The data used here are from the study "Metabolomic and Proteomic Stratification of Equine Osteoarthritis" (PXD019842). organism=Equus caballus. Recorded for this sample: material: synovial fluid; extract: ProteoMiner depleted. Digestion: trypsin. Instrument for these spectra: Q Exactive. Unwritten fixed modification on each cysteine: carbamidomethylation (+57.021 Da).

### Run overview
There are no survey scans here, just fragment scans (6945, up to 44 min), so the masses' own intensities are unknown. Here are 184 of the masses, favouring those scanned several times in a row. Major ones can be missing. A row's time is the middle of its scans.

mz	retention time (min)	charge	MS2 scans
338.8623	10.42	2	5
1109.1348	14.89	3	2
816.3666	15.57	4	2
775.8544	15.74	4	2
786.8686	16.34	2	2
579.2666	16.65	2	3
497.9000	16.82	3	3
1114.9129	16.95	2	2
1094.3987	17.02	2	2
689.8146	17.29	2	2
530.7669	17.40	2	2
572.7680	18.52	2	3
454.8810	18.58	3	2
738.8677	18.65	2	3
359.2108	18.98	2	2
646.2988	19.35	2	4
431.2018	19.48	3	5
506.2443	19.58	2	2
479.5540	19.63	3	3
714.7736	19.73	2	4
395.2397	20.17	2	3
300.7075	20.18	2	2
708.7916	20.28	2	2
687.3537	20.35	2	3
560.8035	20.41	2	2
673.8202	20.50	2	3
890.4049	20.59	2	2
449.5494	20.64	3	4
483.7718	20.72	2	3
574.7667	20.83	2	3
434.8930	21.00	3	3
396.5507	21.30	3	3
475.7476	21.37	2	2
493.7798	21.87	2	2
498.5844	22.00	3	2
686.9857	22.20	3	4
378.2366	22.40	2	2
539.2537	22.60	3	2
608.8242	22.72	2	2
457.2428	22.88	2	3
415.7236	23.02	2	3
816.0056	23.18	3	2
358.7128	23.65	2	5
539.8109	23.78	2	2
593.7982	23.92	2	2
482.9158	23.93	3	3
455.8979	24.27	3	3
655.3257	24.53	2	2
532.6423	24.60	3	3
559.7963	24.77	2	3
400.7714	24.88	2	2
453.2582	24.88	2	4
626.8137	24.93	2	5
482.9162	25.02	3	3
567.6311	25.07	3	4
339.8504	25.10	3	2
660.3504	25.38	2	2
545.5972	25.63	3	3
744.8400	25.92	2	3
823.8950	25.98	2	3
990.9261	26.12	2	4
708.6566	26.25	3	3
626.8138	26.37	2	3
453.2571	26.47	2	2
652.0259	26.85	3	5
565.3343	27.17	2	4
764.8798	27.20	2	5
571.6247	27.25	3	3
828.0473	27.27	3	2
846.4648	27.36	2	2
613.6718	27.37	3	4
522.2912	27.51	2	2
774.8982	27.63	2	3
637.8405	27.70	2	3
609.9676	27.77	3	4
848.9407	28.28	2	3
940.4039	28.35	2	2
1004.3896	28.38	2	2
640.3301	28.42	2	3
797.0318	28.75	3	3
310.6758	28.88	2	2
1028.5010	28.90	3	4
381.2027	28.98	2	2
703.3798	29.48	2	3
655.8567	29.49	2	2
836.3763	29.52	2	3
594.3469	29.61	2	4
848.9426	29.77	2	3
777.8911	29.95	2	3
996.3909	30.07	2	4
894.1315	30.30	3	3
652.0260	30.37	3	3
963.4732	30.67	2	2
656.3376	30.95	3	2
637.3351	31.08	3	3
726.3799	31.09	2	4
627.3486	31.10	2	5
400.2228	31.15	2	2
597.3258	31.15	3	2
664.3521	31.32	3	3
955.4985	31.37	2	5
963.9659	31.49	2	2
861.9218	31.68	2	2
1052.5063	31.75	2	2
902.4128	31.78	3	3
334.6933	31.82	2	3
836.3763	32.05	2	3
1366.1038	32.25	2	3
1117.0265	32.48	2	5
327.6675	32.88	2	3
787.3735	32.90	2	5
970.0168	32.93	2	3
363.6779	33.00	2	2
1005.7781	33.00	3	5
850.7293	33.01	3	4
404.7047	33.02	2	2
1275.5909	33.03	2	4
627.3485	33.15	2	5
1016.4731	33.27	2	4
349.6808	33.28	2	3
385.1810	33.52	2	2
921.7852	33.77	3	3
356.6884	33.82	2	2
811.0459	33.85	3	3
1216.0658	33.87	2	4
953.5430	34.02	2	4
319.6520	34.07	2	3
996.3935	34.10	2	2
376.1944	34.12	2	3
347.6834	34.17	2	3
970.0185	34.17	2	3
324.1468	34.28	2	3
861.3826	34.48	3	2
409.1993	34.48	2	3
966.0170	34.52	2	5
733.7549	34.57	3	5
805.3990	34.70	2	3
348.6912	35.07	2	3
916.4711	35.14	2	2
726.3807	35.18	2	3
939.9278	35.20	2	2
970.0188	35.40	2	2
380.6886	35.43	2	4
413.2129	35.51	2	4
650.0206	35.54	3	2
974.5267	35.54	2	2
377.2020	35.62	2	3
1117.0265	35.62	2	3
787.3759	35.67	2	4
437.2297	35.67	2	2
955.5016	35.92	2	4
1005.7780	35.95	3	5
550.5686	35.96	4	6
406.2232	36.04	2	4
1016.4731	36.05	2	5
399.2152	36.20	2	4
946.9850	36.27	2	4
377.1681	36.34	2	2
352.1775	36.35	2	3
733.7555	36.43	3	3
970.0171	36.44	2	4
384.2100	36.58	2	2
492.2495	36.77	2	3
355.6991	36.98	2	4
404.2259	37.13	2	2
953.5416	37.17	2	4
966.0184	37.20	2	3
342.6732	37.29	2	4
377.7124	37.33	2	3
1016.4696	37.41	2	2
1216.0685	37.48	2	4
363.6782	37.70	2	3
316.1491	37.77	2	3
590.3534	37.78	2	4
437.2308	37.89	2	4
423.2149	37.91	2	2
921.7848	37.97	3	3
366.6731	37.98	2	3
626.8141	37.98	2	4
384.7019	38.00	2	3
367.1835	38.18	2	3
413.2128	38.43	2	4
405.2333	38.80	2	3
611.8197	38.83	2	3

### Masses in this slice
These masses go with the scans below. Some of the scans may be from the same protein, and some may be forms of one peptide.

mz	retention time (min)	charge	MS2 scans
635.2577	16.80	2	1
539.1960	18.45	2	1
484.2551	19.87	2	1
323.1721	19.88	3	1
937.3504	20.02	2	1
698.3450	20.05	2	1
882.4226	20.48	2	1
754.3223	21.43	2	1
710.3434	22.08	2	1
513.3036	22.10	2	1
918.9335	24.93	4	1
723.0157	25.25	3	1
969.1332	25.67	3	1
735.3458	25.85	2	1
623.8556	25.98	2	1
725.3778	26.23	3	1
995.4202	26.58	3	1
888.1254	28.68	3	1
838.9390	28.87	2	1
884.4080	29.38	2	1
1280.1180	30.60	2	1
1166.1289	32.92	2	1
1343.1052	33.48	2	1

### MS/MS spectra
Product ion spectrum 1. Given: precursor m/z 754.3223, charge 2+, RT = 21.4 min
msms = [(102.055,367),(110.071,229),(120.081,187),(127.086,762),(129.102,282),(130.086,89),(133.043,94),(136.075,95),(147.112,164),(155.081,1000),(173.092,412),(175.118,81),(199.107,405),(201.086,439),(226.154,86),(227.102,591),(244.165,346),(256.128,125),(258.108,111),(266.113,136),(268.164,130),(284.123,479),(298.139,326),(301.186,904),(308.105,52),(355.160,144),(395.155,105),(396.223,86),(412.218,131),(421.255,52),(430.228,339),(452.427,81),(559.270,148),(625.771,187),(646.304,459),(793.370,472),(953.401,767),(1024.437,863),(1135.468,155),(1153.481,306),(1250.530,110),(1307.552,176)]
First choice: AEGPEACFSEEGPK
Confidence: high, 99%
Source protein: Afamin (AFM, F7B3I5)
Peak annotations: immonium E = 102.055 | immonium F = 120.081 | internal GP-CO = 127.086 | y1-H2O = 129.102 | y1-NH3 = 130.086 | immonium C(cam) = 133.043 | y1 = 147.112 | internal GP = 155.081 | a2 = 173.092 | internal PE-CO = 199.107 | b2 = 201.086 | y2-H2O = 226.154 | internal PE = 227.102 | y2 = 244.165 | b3 = 258.108 | internal EGP-H2O = 266.113 | internal EGP = 284.123 | internal PEA = 298.139 | y3 = 301.186 | internal CF = 308.105 | b4 = 355.160 | y4-H2O = 412.218 | y4 = 430.228 | y5 = 559.270 | y11++ = 625.771 | y6 = 646.304 | y7 = 793.370 | y8 = 953.401 | y9 = 1024.437 | y10-H2O = 1135.468 | y10 = 1153.481 | y11 = 1250.530 | y12 = 1307.552

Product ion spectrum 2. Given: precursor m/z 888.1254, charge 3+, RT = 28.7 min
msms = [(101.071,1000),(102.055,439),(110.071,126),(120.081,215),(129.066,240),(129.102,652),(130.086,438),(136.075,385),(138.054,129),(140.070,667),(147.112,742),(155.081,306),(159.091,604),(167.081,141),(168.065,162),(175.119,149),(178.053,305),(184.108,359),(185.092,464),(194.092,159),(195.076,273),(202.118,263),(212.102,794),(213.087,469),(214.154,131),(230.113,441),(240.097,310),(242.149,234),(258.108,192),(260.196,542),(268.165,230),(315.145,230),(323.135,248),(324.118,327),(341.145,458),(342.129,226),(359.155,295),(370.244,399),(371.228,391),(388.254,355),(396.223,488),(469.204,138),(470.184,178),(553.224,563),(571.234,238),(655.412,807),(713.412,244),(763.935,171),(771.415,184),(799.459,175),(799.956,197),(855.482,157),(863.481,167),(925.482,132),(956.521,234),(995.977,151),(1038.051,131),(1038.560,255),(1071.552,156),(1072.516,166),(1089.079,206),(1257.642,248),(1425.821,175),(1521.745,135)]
First choice: QTEQTYWQATPFRAVAEPGIQLK
Confidence: high, 99%
Source protein: Thrombospondin-4 (THBS4, F7E0P3)
Peak annotations: a1 = 101.071 | immonium E = 102.055 | immonium F = 120.081 | y1-H2O = 129.102 | y1-NH3 = 130.086 | immonium Y = 136.075 | y1 = 147.112 | internal PG = 155.081 | immonium W = 159.091 | a2 = 202.118 | b2-H2O = 212.102 | b2-NH3 = 213.087 | internal IQ-CO = 214.154 | b2 = 230.113 | internal EQ-H2O = 240.097 | internal IQ = 242.149 | internal EQ = 258.108 | y2 = 260.196 | internal PGI = 268.165 | internal WQ = 315.145 | b3-H2O = 341.145 | b3-NH3 = 342.129 | b3 = 359.155 | y3-H2O = 370.244 | y3-NH3 = 371.228 | y3 = 388.254 | internal PGIQ = 396.223 | b4-H2O = 469.204 | b4-NH3 = 470.184 | b5-NH3 = 571.234 | y6 = 655.412 | y13++ = 713.412 | y14++ = 763.935 | y15++ = 799.459 | y15++ 13C = 799.956 | y16++ = 863.481 | y17++ = 956.521 | y18++ = 1038.051 | y18++ 13C = 1038.560 | b19-H2O++ = 1072.516 | y13 = 1425.821

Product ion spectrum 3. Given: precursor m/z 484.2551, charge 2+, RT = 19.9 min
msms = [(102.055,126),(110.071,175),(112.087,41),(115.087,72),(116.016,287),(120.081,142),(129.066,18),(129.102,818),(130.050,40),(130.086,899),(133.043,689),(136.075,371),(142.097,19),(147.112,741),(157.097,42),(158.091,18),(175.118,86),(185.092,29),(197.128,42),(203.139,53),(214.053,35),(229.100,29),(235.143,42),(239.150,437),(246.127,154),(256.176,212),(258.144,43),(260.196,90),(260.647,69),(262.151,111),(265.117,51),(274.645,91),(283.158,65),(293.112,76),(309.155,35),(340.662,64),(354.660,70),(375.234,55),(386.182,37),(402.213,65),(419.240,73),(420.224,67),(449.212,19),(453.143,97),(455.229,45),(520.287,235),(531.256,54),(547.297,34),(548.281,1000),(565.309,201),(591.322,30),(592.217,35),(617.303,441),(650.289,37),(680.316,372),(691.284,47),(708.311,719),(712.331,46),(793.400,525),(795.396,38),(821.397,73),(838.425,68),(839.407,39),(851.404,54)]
First choice: VRYECIK
Confidence: low, 60%
Peak annotations: immonium E = 102.055 | immonium R-NH3 = 112.087 | y1-H2O = 129.102 | y1-NH3 = 130.086 | immonium C(cam) = 133.043 | immonium Y = 136.075 | y1 = 147.112 | b2-NH3 = 239.150 | b2 = 256.176 | y2 = 260.196 | internal YE-CO = 265.117 | b4++ = 274.645 | internal YE = 293.112 | b5++ = 354.660 | b3-NH3 = 402.213 | b3 = 419.240 | y3 = 420.224 | internal RYE = 449.212 | internal YEC = 453.143 | a4 = 520.287 | b4-NH3 = 531.256 | b4 = 548.281 | a5 = 680.316 | b5-NH3 = 691.284 | b5 = 708.311 | y5 = 712.331 | a6 = 793.400 | b6 = 821.397 | y6-NH3 = 851.404

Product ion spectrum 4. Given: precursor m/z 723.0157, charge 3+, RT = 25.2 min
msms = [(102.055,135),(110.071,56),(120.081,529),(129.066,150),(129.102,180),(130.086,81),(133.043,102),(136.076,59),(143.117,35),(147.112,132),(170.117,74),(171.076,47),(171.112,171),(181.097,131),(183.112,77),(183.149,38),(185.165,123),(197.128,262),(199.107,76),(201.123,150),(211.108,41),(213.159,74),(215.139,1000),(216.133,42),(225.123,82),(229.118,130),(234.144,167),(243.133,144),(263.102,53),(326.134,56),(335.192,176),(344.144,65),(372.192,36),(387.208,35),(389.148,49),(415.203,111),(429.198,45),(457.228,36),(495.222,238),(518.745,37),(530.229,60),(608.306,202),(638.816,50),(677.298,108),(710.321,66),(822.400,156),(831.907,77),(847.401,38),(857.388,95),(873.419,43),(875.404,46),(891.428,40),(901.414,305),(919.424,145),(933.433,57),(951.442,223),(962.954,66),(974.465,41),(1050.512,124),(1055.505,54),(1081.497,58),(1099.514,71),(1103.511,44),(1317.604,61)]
First choice: EIFDSRGNPTVEVDLCTSK
Confidence: high, 99%
Source protein: phosphopyruvate hydratase (ENO1, A0A3Q2IEM4)
Peak annotations: a1 = 102.055 | immonium F = 120.081 | y1-H2O = 129.102 | y1-NH3 = 130.086 | immonium C(cam) = 133.043 | y1 = 147.112 | internal PT-CO = 171.112 | internal PT-H2O = 181.097 | internal TV-H2O = 183.112 | internal PT = 199.107 | internal TV = 201.123 | internal VE-H2O = 211.108 | a2 = 215.139 | y2-H2O = 216.133 | b2-H2O = 225.123 | internal VE = 229.118 | y2 = 234.144 | b2 = 243.133 | internal FD = 263.102 | internal EVD-H2O = 326.134 | y3 = 335.192 | internal EVD = 344.144 | b3-H2O = 372.192 | internal DLC = 389.148 | internal SRGN = 415.203 | internal EVDL = 457.228 | y4 = 495.222 | y5 = 608.306 | y7 = 822.400 | y15++ = 831.907 | a8 = 891.428 | b8-H2O = 901.414 | b8 = 919.424 | y8-H2O = 933.433 | y8 = 951.442 | y17++ = 962.954 | y9 = 1050.512 | b10-H2O = 1099.514

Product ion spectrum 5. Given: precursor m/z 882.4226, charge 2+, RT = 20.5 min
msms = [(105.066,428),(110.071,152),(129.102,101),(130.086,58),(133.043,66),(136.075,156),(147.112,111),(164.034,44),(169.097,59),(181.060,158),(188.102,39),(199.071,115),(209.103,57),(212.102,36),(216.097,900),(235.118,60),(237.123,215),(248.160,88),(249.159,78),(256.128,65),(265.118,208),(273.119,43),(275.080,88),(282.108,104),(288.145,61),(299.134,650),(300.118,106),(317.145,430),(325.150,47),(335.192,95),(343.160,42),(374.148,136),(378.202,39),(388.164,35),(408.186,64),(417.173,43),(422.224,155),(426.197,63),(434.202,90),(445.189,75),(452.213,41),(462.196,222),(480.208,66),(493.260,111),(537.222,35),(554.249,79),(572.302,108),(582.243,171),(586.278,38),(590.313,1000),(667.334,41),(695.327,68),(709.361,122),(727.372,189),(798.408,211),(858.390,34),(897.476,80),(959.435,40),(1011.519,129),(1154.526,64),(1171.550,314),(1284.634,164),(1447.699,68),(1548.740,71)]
First choice: SQTYICNVAHPASSTK
Confidence: high, 99%
Source protein: Ig-like domain-containing protein (H9GZT5)
Peak annotations: immonium H = 110.071 | y1-H2O = 129.102 | y1-NH3 = 130.086 | immonium C(cam) = 133.043 | immonium Y = 136.075 | y1 = 147.112 | internal PA = 169.097 | a2 = 188.102 | b2-NH3 = 199.071 | internal AH = 209.103 | b2 = 216.097 | internal HP = 235.118 | internal TY-CO = 237.123 | y2 = 248.160 | internal PAS = 256.128 | internal TY = 265.118 | internal CN = 275.080 | b3-H2O = 299.134 | b3-NH3 = 300.118 | b3 = 317.145 | y3 = 335.192 | internal PASS = 343.160 | internal CNV = 374.148 | internal TYI = 378.202 | internal ICN = 388.164 | y4 = 422.224 | a4 = 452.213 | b4-H2O = 462.196 | b4 = 480.208 | y5 = 493.260 | y6-H2O = 572.302 | y11++ = 586.278 | y6 = 590.313 | y7-H2O = 709.361 | y7 = 727.372 | y8 = 798.408 | y9 = 897.476 | y10 = 1011.519 | y11-NH3 = 1154.526 | y11 = 1171.550 | y12 = 1284.634 | y13 = 1447.699 | y14 = 1548.740

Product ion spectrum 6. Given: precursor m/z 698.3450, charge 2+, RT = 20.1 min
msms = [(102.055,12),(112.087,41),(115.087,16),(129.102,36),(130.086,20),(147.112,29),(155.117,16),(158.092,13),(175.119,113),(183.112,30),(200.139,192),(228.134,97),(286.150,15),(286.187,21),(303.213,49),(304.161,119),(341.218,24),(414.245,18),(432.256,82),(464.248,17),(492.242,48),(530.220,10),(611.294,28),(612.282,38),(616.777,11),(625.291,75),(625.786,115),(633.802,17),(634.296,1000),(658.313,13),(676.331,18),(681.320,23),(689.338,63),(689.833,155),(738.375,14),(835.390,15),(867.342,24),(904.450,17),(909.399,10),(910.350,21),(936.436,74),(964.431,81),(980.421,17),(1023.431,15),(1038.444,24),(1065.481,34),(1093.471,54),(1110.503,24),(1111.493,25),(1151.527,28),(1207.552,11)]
First choice: NLIEQTNEERK, carrying a sodium ion in place of a proton (+21.982 Da) at an undetermined site
Confidence: fairly high, 90%
Source protein: Clusterin (CLU, Q29482)
Peak annotations: immonium E = 102.055 | immonium R-NH3 = 112.087 | y1-H2O = 129.102 | y1-NH3 = 130.086 | y1 = 147.112 | a2 = 200.139 | b2 = 228.134 | y2-NH3 = 286.187 | y2 = 303.213 | b3 = 341.218 | y3-H2O = 414.245 | y3 = 432.256 | a4 = 464.248 | b4 = 492.242 | b10-NH3++ = 616.777 | b10++ = 625.291 | y5-NH3 = 658.313 | precursor-H2O++ = 689.338 | precursor-NH3++ = 689.833 | b7 = 835.390 | y7 = 904.450 | a8 = 936.436 | b8 = 964.431 | y8-NH3 = 1038.444 | a9 = 1065.481 | b9 = 1093.471 | y9-NH3 = 1151.527

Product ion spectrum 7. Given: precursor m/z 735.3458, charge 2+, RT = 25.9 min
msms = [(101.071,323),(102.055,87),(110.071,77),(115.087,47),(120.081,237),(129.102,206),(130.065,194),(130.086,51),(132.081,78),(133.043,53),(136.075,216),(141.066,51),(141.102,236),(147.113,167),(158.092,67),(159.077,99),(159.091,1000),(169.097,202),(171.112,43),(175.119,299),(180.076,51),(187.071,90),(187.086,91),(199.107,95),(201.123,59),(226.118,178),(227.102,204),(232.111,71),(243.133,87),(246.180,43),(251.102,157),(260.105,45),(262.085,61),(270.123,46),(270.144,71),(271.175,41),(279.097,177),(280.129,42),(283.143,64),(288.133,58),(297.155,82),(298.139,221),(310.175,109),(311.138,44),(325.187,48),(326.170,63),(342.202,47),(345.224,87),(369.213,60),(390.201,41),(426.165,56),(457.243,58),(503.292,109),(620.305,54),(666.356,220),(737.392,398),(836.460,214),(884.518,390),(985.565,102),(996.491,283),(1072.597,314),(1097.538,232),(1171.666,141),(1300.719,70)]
First choice: GEWTCVAYSQLR
Confidence: high, 99%
Source protein: Fibronectin (FN1, Q28377)
Peak annotations: immonium Q = 101.071 | immonium E = 102.055 | immonium C(cam) = 133.043 | immonium Y = 136.075 | y1-NH3 = 158.092 | a2 = 159.077 | immonium W = 159.091 | y1 = 175.119 | b2 = 187.071 | y2-NH3 = 271.175 | y4 = 503.292 | y5 = 666.356 | y6 = 737.392 | y7 = 836.460 | y8 = 996.491 | y9 = 1097.538
Another precursor seems to contribute: APQVSTPTLVEIGR, charge 2, m/z 734.41; its peaks: b2 = 169.097 | b3 = 297.155 | y3 = 345.224 | y8 = 884.518 | y9 = 985.565 | y10 = 1072.597 | y11 = 1171.666

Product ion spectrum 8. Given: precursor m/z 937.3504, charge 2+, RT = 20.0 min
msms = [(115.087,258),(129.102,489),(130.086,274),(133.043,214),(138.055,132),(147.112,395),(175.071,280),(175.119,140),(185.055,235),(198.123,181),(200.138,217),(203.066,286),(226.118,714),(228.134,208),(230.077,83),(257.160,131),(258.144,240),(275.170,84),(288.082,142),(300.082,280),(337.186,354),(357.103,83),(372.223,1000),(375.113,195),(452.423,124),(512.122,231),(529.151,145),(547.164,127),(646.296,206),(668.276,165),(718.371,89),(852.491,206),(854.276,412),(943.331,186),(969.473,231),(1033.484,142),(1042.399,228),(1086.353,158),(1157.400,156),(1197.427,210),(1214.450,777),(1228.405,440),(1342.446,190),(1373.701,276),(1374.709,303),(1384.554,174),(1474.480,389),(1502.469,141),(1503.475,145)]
First choice: DSDGDGIGDVCDNCPQK and a sodium ion in place of a proton (+21.982 Da), position not fixed by the fragments
Confidence: fairly high, 90%
Source protein: Cartilage oligomeric matrix protein (COMP, F6U3D3)
Peak annotations: y1-H2O = 129.102 | y1-NH3 = 130.086 | immonium C(cam) = 133.043 | y1 = 147.112 | a2 = 175.071 | b2-H2O = 185.055 | internal PQ-CO = 198.123 | b2 = 203.066 | internal PQ = 226.118 | internal GIG = 228.134 | internal GDG = 230.077 | y2-H2O = 257.160 | y2-NH3 = 258.144 | y2 = 275.170 | internal DGD = 288.082 | b3-H2O = 300.082 | b4-H2O = 357.103 | y3 = 372.223 | b4 = 375.113 | b6-H2O = 529.151 | b6 = 547.164 | y5 = 646.296 | y7 = 943.331 | y8 = 1042.399 | y10-NH3 = 1197.427 | y10 = 1214.450 | b12 = 1228.405 | b13 = 1342.446 | y12 = 1384.554 | a14 = 1474.480 | b14 = 1502.469 | b14 13C = 1503.475

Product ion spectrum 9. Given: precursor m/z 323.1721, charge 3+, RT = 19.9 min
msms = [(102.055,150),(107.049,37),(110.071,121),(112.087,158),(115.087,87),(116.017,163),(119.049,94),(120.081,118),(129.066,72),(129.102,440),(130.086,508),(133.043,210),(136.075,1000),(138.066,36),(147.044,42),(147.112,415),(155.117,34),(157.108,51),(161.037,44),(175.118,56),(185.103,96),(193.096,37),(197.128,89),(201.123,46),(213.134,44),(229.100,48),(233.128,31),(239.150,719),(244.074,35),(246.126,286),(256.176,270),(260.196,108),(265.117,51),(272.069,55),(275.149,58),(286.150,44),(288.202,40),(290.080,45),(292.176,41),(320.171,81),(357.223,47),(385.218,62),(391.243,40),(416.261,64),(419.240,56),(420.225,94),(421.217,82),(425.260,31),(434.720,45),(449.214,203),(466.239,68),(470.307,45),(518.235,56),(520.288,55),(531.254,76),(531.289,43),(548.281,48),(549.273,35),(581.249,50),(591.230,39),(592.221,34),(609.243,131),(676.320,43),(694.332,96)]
First choice: VRYECIK
Confidence: fairly high, 90%
Peak annotations: immonium E = 102.055 | immonium R-NH3 = 112.087 | b2-NH3++ = 120.081 | y1-H2O = 129.102 | y1-NH3 = 130.086 | immonium C(cam) = 133.043 | immonium Y = 136.075 | y1 = 147.112 | b2-NH3 = 239.150 | b2 = 256.176 | y2 = 260.196 | internal EC-H2O = 272.069 | internal EC = 290.080 | internal RY-CO = 292.176 | internal RY = 320.171 | a3 = 391.243 | b3 = 419.240 | y3 = 420.225 | y6++ = 434.720 | internal RYE = 449.214 | a4 = 520.288 | b4-NH3 = 531.254 | b4 = 548.281 | y4 = 549.273 | internal RYEC = 609.243

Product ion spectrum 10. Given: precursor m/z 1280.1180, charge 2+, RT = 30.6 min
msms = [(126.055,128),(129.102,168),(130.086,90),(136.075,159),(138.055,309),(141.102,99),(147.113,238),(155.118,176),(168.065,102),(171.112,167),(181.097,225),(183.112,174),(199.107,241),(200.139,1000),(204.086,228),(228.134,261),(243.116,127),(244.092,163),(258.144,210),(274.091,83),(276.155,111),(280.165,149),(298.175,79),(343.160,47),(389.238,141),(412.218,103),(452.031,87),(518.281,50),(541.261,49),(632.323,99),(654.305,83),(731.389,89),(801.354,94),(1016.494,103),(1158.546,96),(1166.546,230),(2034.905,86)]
First choice: NIPTVNENLENYYLEVNELEK + a sodium ion in place of a proton (+21.982 Da) (site open)
Confidence: low, 40%
Source protein: Lumican (LUM, A0A9L0T021), if the peptide is right
Peak annotations: y1-H2O = 129.102 | y1-NH3 = 130.086 | immonium Y = 136.075 | y1 = 147.113 | internal PT-CO = 171.112 | internal PT-H2O = 181.097 | internal PT = 199.107 | a2 = 200.139 | b2 = 228.134 | internal NE = 244.092 | y2-H2O = 258.144 | y2 = 276.155 | internal PTV-H2O = 280.165 | internal PTV = 298.175 | internal VNE = 343.160 | y3 = 389.238 | internal PTVN = 412.218 | y4 = 518.281 | internal PTVNE = 541.261 | y5 = 632.323 | y6 = 731.389 | y19++ = 1166.546 | y16 = 2034.905

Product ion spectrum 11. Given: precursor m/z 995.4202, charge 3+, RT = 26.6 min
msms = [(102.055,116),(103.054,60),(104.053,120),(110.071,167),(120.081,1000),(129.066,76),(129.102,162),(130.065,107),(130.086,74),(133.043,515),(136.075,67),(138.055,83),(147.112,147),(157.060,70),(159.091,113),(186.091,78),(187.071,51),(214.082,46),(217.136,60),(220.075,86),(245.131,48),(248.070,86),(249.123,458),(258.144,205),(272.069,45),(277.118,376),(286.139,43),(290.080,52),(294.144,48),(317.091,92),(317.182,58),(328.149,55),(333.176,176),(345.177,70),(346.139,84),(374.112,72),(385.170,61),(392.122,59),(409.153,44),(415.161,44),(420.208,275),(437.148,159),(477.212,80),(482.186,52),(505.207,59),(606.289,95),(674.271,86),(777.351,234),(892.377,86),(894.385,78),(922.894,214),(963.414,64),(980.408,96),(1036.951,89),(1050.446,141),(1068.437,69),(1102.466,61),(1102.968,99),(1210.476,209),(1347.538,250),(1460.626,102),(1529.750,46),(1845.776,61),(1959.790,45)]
First choice: FECSSGLMLDGPTEIHCSADGNWSGEK
Confidence: high, 99%
Source protein: Complement factor H (CFH, F7E3H8)
Peak annotations: immonium E = 102.055 | immonium M = 104.053 | immonium H = 110.071 | immonium F = 120.081 | y1-H2O = 129.102 | y1-NH3 = 130.086 | immonium C(cam) = 133.043 | y1 = 147.112 | immonium W = 159.091 | internal AD = 187.071 | internal LM-CO = 217.136 | internal CS-CO = 220.075 | internal LM = 245.131 | internal CS = 248.070 | a2 = 249.123 | y2-H2O = 258.144 | internal EC-H2O = 272.069 | b2 = 277.118 | internal LDG = 286.139 | internal EC = 290.080 | internal PTE = 328.149 | y3 = 333.176 | internal SSGL = 345.177 | internal GPTE = 385.170 | internal CSSG = 392.122 | a3 = 409.153 | y4 = 420.208 | b3 = 437.148 | y5 = 606.289 | y12++ = 674.271 | y7 = 777.351 | y8 = 892.377 | y16++ = 894.385 | y17++ = 922.894 | y9 = 963.414 | y18++ = 980.408 | y19++ = 1036.951 | y10 = 1050.446 | y20++ = 1102.466 | y20++ 13C = 1102.968 | y11 = 1210.476 | y12 = 1347.538 | y13 = 1460.626

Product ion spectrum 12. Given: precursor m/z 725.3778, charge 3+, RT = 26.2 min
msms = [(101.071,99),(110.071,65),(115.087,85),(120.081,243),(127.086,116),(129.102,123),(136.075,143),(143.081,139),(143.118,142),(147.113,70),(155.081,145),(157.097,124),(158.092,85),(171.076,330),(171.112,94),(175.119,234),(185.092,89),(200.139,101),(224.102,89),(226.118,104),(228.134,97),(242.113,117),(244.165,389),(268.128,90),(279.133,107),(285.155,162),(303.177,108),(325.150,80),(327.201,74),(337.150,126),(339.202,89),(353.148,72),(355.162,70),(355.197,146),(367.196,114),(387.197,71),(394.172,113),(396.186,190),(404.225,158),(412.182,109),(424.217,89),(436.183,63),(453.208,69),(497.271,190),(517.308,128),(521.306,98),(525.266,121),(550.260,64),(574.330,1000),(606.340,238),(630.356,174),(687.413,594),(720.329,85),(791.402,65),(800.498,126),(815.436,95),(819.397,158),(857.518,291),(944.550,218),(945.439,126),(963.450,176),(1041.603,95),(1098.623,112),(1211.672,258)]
First choice: GSP[Oxidation]GPQGPP[Oxidation]GVP[Oxidation]GPSGLIGITGAR
Confidence: low, 40%
Runners-up: GSPGP[Oxidation]QGPP[Oxidation]GVP[Oxidation]GPSGLIGITGAR (very low, 25%)
Source protein: Collagen type III alpha 1 chain (COL3A1, A0A9L0T3T3), if the peptide is right
Peak annotations (first sequence): immonium Q = 101.071 | internal GP-CO = 127.086 | internal GV-CO = 129.102 | internal P[Oxidation]G-CO = 143.081 | internal GL-CO = 143.118 | internal GP = 155.081 | internal GV = 157.097 | y1-NH3 = 158.092 | internal P[Oxidation]G = 171.076 | internal GL = 171.112 | y1 = 175.119 | internal PS = 185.092 | internal GPS-H2O = 224.102 | internal PQ = 226.118 | internal GPS = 242.113 | internal P[Oxidation]GP = 268.128 | y3 = 303.177 | internal GPP[Oxidation]G = 325.150 | internal SP[Oxidation]GP = 355.162 | internal PSGL = 355.197 | internal PP[Oxidation]GV = 367.196 | y4-NH3 = 387.197 | b5-H2O = 394.172 | internal P[Oxidation]GPQ = 396.186 | y4 = 404.225 | b5 = 412.182 | internal P[Oxidation]GPQG = 453.208 | y5 = 517.308 | y11++ = 521.306 | internal P[Oxidation]GPSGL = 525.266 | internal P[Oxidation]GPQGP = 550.260 | y6 = 574.330 | y13++ = 606.340 | y7 = 687.413 | y8 = 800.498 | y9 = 857.518 | y10 = 944.550 | b11-H2O = 945.439 | b11 = 963.450 | y11 = 1041.603 | y12 = 1098.623 | y13 = 1211.672

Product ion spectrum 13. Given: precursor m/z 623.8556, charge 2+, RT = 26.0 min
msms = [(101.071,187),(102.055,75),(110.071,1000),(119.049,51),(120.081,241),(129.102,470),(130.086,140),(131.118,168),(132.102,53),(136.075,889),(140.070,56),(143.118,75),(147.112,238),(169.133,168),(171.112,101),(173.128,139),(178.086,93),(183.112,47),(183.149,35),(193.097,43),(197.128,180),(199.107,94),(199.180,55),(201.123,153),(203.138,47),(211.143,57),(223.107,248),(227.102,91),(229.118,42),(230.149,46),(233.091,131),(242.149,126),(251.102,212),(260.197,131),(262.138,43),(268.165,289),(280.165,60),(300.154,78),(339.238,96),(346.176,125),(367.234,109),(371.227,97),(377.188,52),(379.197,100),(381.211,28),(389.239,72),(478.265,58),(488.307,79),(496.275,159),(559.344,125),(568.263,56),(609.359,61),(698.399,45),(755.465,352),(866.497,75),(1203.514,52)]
First choice: YSLQPVAVELK
Confidence: high, 99%
Source protein: Phosphoglycerate kinase 1 (PGK1, P00559)
Peak annotations: immonium Q = 101.071 | immonium E = 102.055 | y1-H2O = 129.102 | y1-NH3 = 130.086 | immonium Y = 136.075 | y1 = 147.112 | a2 = 223.107 | b2-H2O = 233.091 | b2 = 251.102 | y2 = 260.197 | internal PVA = 268.165 | internal AVE = 300.154 | b3-H2O = 346.176 | internal PVAV = 367.234 | y3-H2O = 371.227 | y3 = 389.239 | y4 = 488.307 | internal PVAVE = 496.275 | y5 = 559.344 | internal PVAVEL = 609.359 | y7 = 755.465 | y8-NH3 = 866.497

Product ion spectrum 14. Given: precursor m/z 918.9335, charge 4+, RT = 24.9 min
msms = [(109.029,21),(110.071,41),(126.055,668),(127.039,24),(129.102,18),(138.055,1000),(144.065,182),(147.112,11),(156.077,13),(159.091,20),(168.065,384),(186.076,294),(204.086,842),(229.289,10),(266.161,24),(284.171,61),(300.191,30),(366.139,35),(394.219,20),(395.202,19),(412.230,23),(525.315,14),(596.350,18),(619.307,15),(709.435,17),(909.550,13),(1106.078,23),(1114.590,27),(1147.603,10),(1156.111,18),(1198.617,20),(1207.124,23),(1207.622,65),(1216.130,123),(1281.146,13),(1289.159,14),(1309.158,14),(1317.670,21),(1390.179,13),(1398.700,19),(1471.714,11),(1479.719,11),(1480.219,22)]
First choice: QEQNNSTYRVVSILAIQHK with an N-glycan of composition HexNAc4Hex3Fuc1 (+1444.534 Da) (unlocalised)
Confidence: fairly high, 90%
Source protein: Ig-like domain-containing protein (H9GZT5)
Peak annotations: immonium H = 110.071 | y1-H2O = 129.102 | oxonium HexNAc fragment = 138.055 | oxonium HexNAc fragment = 144.065 | y1 = 147.112 | oxonium HexNAc-2H2O = 168.065 | oxonium HexNAc-H2O = 186.076 | oxonium HexNAc = 204.086 | y2-H2O = 266.161 | y2 = 284.171 | internal VSI = 300.191 | oxonium HexHexNAc = 366.139 | y3-H2O = 394.219 | y3-NH3 = 395.202 | y3 = 412.230 | y4 = 525.315 | y5 = 596.350 | y6 = 709.435 | y8 = 909.550 | Y0++ = 1114.590 | Y1++ = 1216.130 | Y1+Fuc++ = 1289.159 | Y2++ = 1317.670 | Y3++ = 1398.700 | Y4++ = 1479.719 | Y4++ 13C = 1480.219

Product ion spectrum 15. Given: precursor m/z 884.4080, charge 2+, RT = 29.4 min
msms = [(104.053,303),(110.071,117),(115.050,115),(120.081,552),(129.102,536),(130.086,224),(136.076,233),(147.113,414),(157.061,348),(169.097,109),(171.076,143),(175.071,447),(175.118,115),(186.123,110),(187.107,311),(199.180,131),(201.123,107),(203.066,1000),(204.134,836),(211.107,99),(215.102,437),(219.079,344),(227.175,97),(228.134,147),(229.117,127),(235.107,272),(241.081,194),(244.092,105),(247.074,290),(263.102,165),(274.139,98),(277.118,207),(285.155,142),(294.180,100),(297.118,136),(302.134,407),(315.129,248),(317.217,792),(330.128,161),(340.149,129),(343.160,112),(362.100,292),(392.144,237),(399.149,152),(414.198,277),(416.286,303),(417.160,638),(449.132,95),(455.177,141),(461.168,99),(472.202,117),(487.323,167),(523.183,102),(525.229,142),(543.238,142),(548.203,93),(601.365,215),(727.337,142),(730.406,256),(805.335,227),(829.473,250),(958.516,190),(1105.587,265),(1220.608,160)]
First choice: SDVDMDFEVENAVLGK
Confidence: high, 99%
Source protein: Coagulation factor XIII A chain (F13A1, F6UZI2)
Peak annotations: immonium M = 104.053 | immonium F = 120.081 | y1-H2O = 129.102 | y1-NH3 = 130.086 | y1 = 147.113 | a2 = 175.071 | y2-H2O = 186.123 | y2-NH3 = 187.107 | internal EV-CO = 201.123 | b2 = 203.066 | y2 = 204.134 | internal EV-H2O = 211.107 | internal DV = 215.102 | internal DM-CO = 219.079 | internal EV = 229.117 | internal DF-CO = 235.107 | internal EN = 244.092 | internal DM = 247.074 | internal DF = 263.102 | a3 = 274.139 | internal FE = 277.118 | internal NAV = 285.155 | internal ENA-H2O = 297.118 | b3 = 302.134 | internal ENA = 315.129 | y3 = 317.217 | internal DVD = 330.128 | internal VEN = 343.160 | internal DMD = 362.100 | internal DFE = 392.144 | b4-H2O = 399.149 | internal VENA = 414.198 | y4 = 416.286 | b4 = 417.160 | internal DVDM = 461.168 | internal EVEN = 472.202 | y5 = 487.323 | internal MDFE = 523.183 | b5 = 548.203 | y6 = 601.365 | y7 = 730.406 | y8 = 829.473 | y9 = 958.516 | y10 = 1105.587 | y11 = 1220.608

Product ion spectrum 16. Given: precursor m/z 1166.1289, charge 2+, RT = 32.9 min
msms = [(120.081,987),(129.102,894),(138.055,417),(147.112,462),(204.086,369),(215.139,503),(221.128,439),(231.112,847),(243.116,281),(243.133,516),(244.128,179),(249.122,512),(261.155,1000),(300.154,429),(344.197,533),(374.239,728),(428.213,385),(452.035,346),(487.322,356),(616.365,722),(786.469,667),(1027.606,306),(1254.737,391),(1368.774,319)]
First choice: FTLEGSTNLNGGLLQGIEILNK
Confidence: fairly high, 90%
Source protein: Inter-alpha-trypsin inhibitor heavy chain H1 (ITIH1, A0A9L0S1S1)
Peak annotations: immonium F = 120.081 | y1-H2O = 129.102 | y1 = 147.112 | internal TL = 215.139 | a2 = 221.128 | b2-H2O = 231.112 | internal LE = 243.133 | y2-NH3 = 244.128 | b2 = 249.122 | y2 = 261.155 | internal LEG = 300.154 | b3-H2O = 344.197 | y3 = 374.239 | internal QGIE = 428.213 | y4 = 487.322 | y5 = 616.365 | y7 = 786.469 | y9 = 1027.606 | y12 = 1254.737 | y13 = 1368.774

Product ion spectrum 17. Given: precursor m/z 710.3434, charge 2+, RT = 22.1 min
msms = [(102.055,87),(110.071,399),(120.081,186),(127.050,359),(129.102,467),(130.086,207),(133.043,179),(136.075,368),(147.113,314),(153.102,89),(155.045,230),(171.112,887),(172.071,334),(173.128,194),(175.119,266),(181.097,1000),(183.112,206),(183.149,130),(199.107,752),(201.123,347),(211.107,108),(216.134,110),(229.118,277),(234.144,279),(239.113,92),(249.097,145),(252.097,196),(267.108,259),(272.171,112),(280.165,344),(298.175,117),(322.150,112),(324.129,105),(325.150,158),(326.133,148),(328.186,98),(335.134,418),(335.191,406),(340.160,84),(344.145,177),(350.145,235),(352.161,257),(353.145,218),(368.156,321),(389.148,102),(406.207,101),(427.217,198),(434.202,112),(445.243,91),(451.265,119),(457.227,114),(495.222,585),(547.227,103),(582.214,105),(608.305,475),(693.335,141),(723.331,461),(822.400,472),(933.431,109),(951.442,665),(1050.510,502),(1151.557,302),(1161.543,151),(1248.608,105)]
Compared with scan 4, this peptide measures about 747.35 Da lighter. The peaks in common include that scan's y1, y2, y3, y4, y5, y7, y8 and y9. Shifted by that mass: scan 4's b8 to 172.071 (b2 here).
First choice: GNPTVEVDLCTSK
Confidence: high, 99%
Source protein: phosphopyruvate hydratase (ENO1, A0A3Q2IEM4)
Peak annotations: immonium E = 102.055 | y1-H2O = 129.102 | y1-NH3 = 130.086 | immonium C(cam) = 133.043 | y1 = 147.113 | b2-NH3 = 155.045 | b2 = 172.071 | y2-H2O = 216.134 | y2 = 234.144 | b3-NH3 = 252.097 | internal PTV-H2O = 280.165 | internal PTV = 298.175 | internal EVD-H2O = 326.133 | internal VEV = 328.186 | y3 = 335.191 | internal EVD = 344.145 | b4-H2O = 352.161 | b4-NH3 = 353.145 | internal DLC = 389.148 | internal PTVE = 427.217 | internal EVDL = 457.227 | y4 = 495.222 | y5 = 608.305 | y6 = 723.331 | y7 = 822.400 | y8-H2O = 933.431 | y8 = 951.442 | y9 = 1050.510 | y10 = 1151.557 | y11 = 1248.608

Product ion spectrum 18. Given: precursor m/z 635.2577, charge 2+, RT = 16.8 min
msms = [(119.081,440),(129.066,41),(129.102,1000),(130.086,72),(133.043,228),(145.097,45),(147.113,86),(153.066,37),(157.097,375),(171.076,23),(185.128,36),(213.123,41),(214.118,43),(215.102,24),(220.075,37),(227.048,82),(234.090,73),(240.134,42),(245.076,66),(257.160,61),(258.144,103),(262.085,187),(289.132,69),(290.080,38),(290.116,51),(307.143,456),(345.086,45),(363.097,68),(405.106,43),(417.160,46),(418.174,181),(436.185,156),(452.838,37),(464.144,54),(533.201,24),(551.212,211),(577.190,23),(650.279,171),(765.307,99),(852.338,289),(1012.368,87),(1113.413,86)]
First choice: GVTCSDVDECK
Confidence: high, 99%
Source protein: Thrombospondin-4 (THBS4, F7E0P3)
Peak annotations: a2 = 129.102 | y1-NH3 = 130.086 | immonium C(cam) = 133.043 | y1 = 147.113 | b2 = 157.097 | internal DV = 215.102 | internal TC-CO = 234.090 | b3-H2O = 240.134 | internal DE = 245.076 | b3 = 258.144 | internal TC = 262.085 | y2-H2O = 289.132 | internal EC = 290.080 | y2-NH3 = 290.116 | y2 = 307.143 | internal CSD-H2O = 345.086 | internal CSD = 363.097 | internal DEC = 405.106 | internal SDVD = 417.160 | b4 = 418.174 | y3 = 436.185 | internal TCSD = 464.144 | y4-H2O = 533.201 | y4 = 551.212 | y5 = 650.279 | y6 = 765.307 | y7 = 852.338 | y8 = 1012.368 | y9 = 1113.413

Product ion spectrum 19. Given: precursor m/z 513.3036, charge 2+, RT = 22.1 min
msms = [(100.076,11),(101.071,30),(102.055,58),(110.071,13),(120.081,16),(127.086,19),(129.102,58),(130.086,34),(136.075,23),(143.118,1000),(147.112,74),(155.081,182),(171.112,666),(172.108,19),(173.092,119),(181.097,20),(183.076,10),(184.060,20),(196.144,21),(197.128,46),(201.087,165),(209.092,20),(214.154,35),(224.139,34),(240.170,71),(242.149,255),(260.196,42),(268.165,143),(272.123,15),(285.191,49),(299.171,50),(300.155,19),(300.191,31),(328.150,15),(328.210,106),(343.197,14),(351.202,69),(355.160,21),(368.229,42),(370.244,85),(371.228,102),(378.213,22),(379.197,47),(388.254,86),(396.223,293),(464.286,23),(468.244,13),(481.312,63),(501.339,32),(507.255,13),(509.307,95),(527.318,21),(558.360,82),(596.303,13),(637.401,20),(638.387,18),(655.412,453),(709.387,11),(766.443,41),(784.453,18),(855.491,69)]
Relative to scan 2, this peptide measures about 1636.76 Da lighter. The peaks in common include that scan's y1, y2, y3 and y6.
First choice: AVAEPGIQLK
Confidence: high, 99%
Source protein: Thrombospondin-4 (THBS4, F7E0P3)
Peak annotations: immonium Q = 101.071 | immonium E = 102.055 | internal PG-CO = 127.086 | y1-H2O = 129.102 | y1-NH3 = 130.086 | a2 = 143.118 | y1 = 147.112 | internal PG = 155.081 | b2 = 171.112 | internal AE-CO = 173.092 | internal AE-H2O = 183.076 | internal AE = 201.087 | a3 = 214.154 | b3-H2O = 224.139 | b3 = 242.149 | y2 = 260.196 | internal PGI = 268.165 | internal GIQ = 299.171 | internal VAE = 300.155 | y6++ = 328.210 | internal AEPG = 355.160 | y3-H2O = 370.244 | y3-NH3 = 371.228 | y3 = 388.254 | internal PGIQ = 396.223 | b5 = 468.244 | y4 = 501.339 | b6-H2O = 507.255 | internal PGIQL = 509.307 | y5 = 558.360 | y6-NH3 = 638.387 | y6 = 655.412 | y7-H2O = 766.443 | y7 = 784.453 | y8 = 855.491

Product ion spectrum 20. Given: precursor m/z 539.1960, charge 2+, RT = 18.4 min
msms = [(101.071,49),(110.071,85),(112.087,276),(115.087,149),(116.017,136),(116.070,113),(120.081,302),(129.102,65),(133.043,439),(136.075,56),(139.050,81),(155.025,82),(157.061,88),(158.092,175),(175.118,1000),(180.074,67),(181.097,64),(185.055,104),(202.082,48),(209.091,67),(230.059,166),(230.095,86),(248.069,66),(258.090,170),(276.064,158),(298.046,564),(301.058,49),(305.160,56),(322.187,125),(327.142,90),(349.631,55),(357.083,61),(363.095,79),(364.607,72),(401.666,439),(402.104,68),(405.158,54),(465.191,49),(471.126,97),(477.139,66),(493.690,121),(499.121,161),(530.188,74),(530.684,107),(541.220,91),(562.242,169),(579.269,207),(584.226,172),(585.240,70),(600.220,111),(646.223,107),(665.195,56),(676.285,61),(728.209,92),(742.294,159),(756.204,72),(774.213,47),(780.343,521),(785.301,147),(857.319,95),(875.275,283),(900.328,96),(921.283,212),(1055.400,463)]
First choice: CDSNPCFR with a sodium ion in place of a proton (+21.982 Da) (unlocalised)
Confidence: fairly high, 90%
Source protein: Thrombospondin-4 (THBS4, F7E0P3)
Peak annotations: immonium R-NH3 = 112.087 | immonium F = 120.081 | a1 = 133.043 | y1-NH3 = 158.092 | y1 = 175.118 | internal SN = 202.082 | internal PC-CO = 230.095 | internal PC = 258.090 | b2 = 298.046 | y2-NH3 = 305.160 | y2 = 322.187 | a3 = 357.083 | internal PCF = 405.158 | y3-NH3 = 465.191 | a4 = 471.126 | b4 = 499.121 | precursor-H2O++ = 530.188 | precursor-NH3++ = 530.684 | y4-NH3 = 562.242 | y4 = 579.269 | y5-NH3 = 676.285 | a6 = 728.209 | b6 = 756.204 | y6 = 780.343 | y7-NH3 = 900.328

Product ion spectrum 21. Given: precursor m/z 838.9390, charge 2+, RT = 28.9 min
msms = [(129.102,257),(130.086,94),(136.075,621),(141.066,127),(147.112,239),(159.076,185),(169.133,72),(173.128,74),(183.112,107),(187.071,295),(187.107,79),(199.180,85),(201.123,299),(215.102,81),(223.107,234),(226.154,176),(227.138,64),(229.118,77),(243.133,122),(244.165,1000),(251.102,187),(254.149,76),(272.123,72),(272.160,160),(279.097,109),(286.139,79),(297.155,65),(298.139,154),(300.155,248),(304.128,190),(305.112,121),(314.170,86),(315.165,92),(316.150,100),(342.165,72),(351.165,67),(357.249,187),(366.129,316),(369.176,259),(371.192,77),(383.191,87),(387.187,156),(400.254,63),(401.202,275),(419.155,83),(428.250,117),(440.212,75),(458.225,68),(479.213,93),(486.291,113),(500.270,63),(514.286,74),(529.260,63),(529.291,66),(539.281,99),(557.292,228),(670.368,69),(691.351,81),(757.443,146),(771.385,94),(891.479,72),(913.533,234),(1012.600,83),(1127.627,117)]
First choice: ADLSYDVGVSALEIPK
Confidence: high, 99%
Source protein: Histidine-rich glycoprotein (hrg, A0A915VF08)
Peak annotations: y1-H2O = 129.102 | y1-NH3 = 130.086 | immonium Y = 136.075 | y1 = 147.112 | a2 = 159.076 | internal LS-CO = 173.128 | internal LS-H2O = 183.112 | b2 = 187.071 | internal VS = 187.107 | internal LS = 201.123 | internal DV = 215.102 | internal SY-CO = 223.107 | y2-H2O = 226.154 | y2-NH3 = 227.138 | internal DL = 229.118 | internal LE = 243.133 | y2 = 244.165 | internal SY = 251.102 | internal DVG = 272.123 | a3 = 272.160 | internal YD = 279.097 | internal DLS-H2O = 298.139 | b3 = 300.155 | internal ALE = 314.170 | internal GVSA = 315.165 | internal DLS = 316.150 | y3 = 357.249 | internal SYD = 366.129 | b4-H2O = 369.176 | internal DVGV = 371.192 | b4 = 387.187 | internal SALE = 401.202 | internal DLSY = 479.213 | y4 = 486.291 | y7 = 757.443 | y9 = 913.533 | y10 = 1012.600 | y11 = 1127.627

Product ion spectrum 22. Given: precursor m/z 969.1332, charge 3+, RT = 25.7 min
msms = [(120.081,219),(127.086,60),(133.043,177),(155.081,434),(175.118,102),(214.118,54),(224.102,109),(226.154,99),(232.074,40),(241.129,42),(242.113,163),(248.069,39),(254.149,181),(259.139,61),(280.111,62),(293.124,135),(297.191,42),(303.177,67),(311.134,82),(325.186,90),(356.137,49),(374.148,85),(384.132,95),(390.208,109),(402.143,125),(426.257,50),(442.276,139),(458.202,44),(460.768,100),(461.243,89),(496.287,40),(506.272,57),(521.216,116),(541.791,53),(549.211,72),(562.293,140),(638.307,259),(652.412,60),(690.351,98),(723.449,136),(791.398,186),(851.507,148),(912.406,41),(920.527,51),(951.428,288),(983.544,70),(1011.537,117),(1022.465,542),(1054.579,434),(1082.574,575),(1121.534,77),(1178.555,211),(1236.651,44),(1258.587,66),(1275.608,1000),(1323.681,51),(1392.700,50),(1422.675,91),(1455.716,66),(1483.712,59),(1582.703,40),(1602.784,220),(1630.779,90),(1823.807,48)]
First choice: VSVRPLAQCAPGSCFPGVACTQTASGAR
Confidence: high, 99%
Source protein: Cartilage oligomeric matrix protein (COMP, F6U3D3)
Peak annotations: immonium F = 120.081 | internal PG-CO = 127.086 | immonium C(cam) = 133.043 | internal PG = 155.081 | y1 = 175.118 | internal PGS-H2O = 224.102 | internal CA = 232.074 | internal PGS = 242.113 | internal SC = 248.069 | internal PGV = 254.149 | y3 = 303.177 | internal PGVA = 325.186 | y4 = 390.208 | internal PGSC = 402.143 | b8++ = 426.257 | b4 = 442.276 | y5 = 461.243 | b9++ = 506.272 | b10++ = 541.791 | internal PGSCF = 549.211 | y6 = 562.293 | y13++ = 638.307 | b6 = 652.412 | y7 = 690.351 | b7 = 723.449 | y8 = 791.398 | b8 = 851.507 | y18++ = 912.406 | y9 = 951.428 | a9 = 983.544 | b9 = 1011.537 | y10 = 1022.465 | a10 = 1054.579 | b10 = 1082.574 | y11 = 1121.534 | y12 = 1178.555 | b12 = 1236.651 | b24++ = 1258.587 | y13 = 1275.608 | b13 = 1323.681 | y14 = 1422.675 | a14 = 1455.716 | b14 = 1483.712 | y15 = 1582.703 | a15 = 1602.784 | b15 = 1630.779 | y18 = 1823.807

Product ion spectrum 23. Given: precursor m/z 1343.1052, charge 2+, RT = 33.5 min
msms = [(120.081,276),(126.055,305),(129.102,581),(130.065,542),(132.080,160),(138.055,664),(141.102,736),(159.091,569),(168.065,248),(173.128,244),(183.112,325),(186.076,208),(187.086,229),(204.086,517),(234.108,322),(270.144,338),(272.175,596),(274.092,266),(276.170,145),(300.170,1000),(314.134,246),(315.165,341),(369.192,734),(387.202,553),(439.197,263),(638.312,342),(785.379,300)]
First choice: LWSLNPDTGLWEEEDDFKFESQ
Confidence: low, 60%
Source protein: Cartilage intermediate layer protein (CILP, F7C2J3), if the peptide is right
Peak annotations: immonium F = 120.081 | immonium W = 159.091 | y2 = 234.108 | a2 = 272.175 | internal FK = 276.170 | b2 = 300.170 | internal PDT = 314.134 | internal SLN = 315.165 | b3-H2O = 369.192 | b3 = 387.202 | y5 = 638.312 | y6 = 785.379

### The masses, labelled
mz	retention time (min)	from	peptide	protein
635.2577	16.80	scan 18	GVTCSDVDECK	THBS4
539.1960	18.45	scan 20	CDSNPCFR + a sodium ion in place of a proton (+21.982 Da) (site open)	THBS4
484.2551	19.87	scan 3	VRYECIK (uncertain)	-
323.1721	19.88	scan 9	VRYECIK	-
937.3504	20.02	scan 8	DSDGDGIGDVCDNCPQK with a sodium ion in place of a proton (+21.982 Da) (unlocalised)	COMP
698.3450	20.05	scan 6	NLIEQTNEERK, carrying a sodium ion in place of a proton (+21.982 Da) at an undetermined site	CLU
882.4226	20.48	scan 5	SQTYICNVAHPASSTK	Ig-like domain-containing protein (H9GZT5)
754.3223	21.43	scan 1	AEGPEACFSEEGPK	AFM
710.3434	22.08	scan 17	GNPTVEVDLCTSK	ENO1
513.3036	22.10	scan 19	AVAEPGIQLK	THBS4
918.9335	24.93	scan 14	QEQNNSTYRVVSILAIQHK, carrying an N-glycan of composition HexNAc4Hex3Fuc1 (+1444.534 Da) at an undetermined site	Ig-like domain-containing protein (H9GZT5)
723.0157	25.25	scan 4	EIFDSRGNPTVEVDLCTSK	ENO1
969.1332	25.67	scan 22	VSVRPLAQCAPGSCFPGVACTQTASGAR	COMP
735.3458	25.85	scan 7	GEWTCVAYSQLR	FN1
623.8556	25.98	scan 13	YSLQPVAVELK	PGK1
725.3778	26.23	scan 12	GSP[Oxidation]GPQGPP[Oxidation]GVP[Oxidation]GPSGLIGITGAR (only a guess)	COL3A1, if the peptide is right
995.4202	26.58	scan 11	FECSSGLMLDGPTEIHCSADGNWSGEK	CFH
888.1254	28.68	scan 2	QTEQTYWQATPFRAVAEPGIQLK	THBS4
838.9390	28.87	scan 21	ADLSYDVGVSALEIPK	hrg
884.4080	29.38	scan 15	SDVDMDFEVENAVLGK	F13A1
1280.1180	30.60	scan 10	NIPTVNENLENYYLEVNELEK with a sodium ion in place of a proton (+21.982 Da); the site is not settled (only a guess)	LUM, if the peptide is right
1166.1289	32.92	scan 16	FTLEGSTNLNGGLLQGIEILNK	ITIH1
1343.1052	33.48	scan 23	LWSLNPDTGLWEEEDDFKFESQ (uncertain)	CILP, if the peptide is right

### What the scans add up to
- Scans 2, 18, 19 and 20: 4 peptides of Thrombospondin-4 (THBS4, F7E0P3). These scans cover residues 290-297, 321-331 and 815-837 of its 961 residues.
- Scans 4 and 17: 2 peptides of phosphopyruvate hydratase (ENO1, A0A3Q2IEM4). These scans cover residues 133-151 of its 557 residues.
- Scans 5 and 14: 2 peptides of Ig-like domain-containing protein (H9GZT5). These scans cover residues 174-189 and 268-286 of its 493 residues.
- Scans 8 and 22: 2 peptides of Cartilage oligomeric matrix protein (COMP, F6U3D3). These scans cover residues 87-114 and 401-417 of its 761 residues.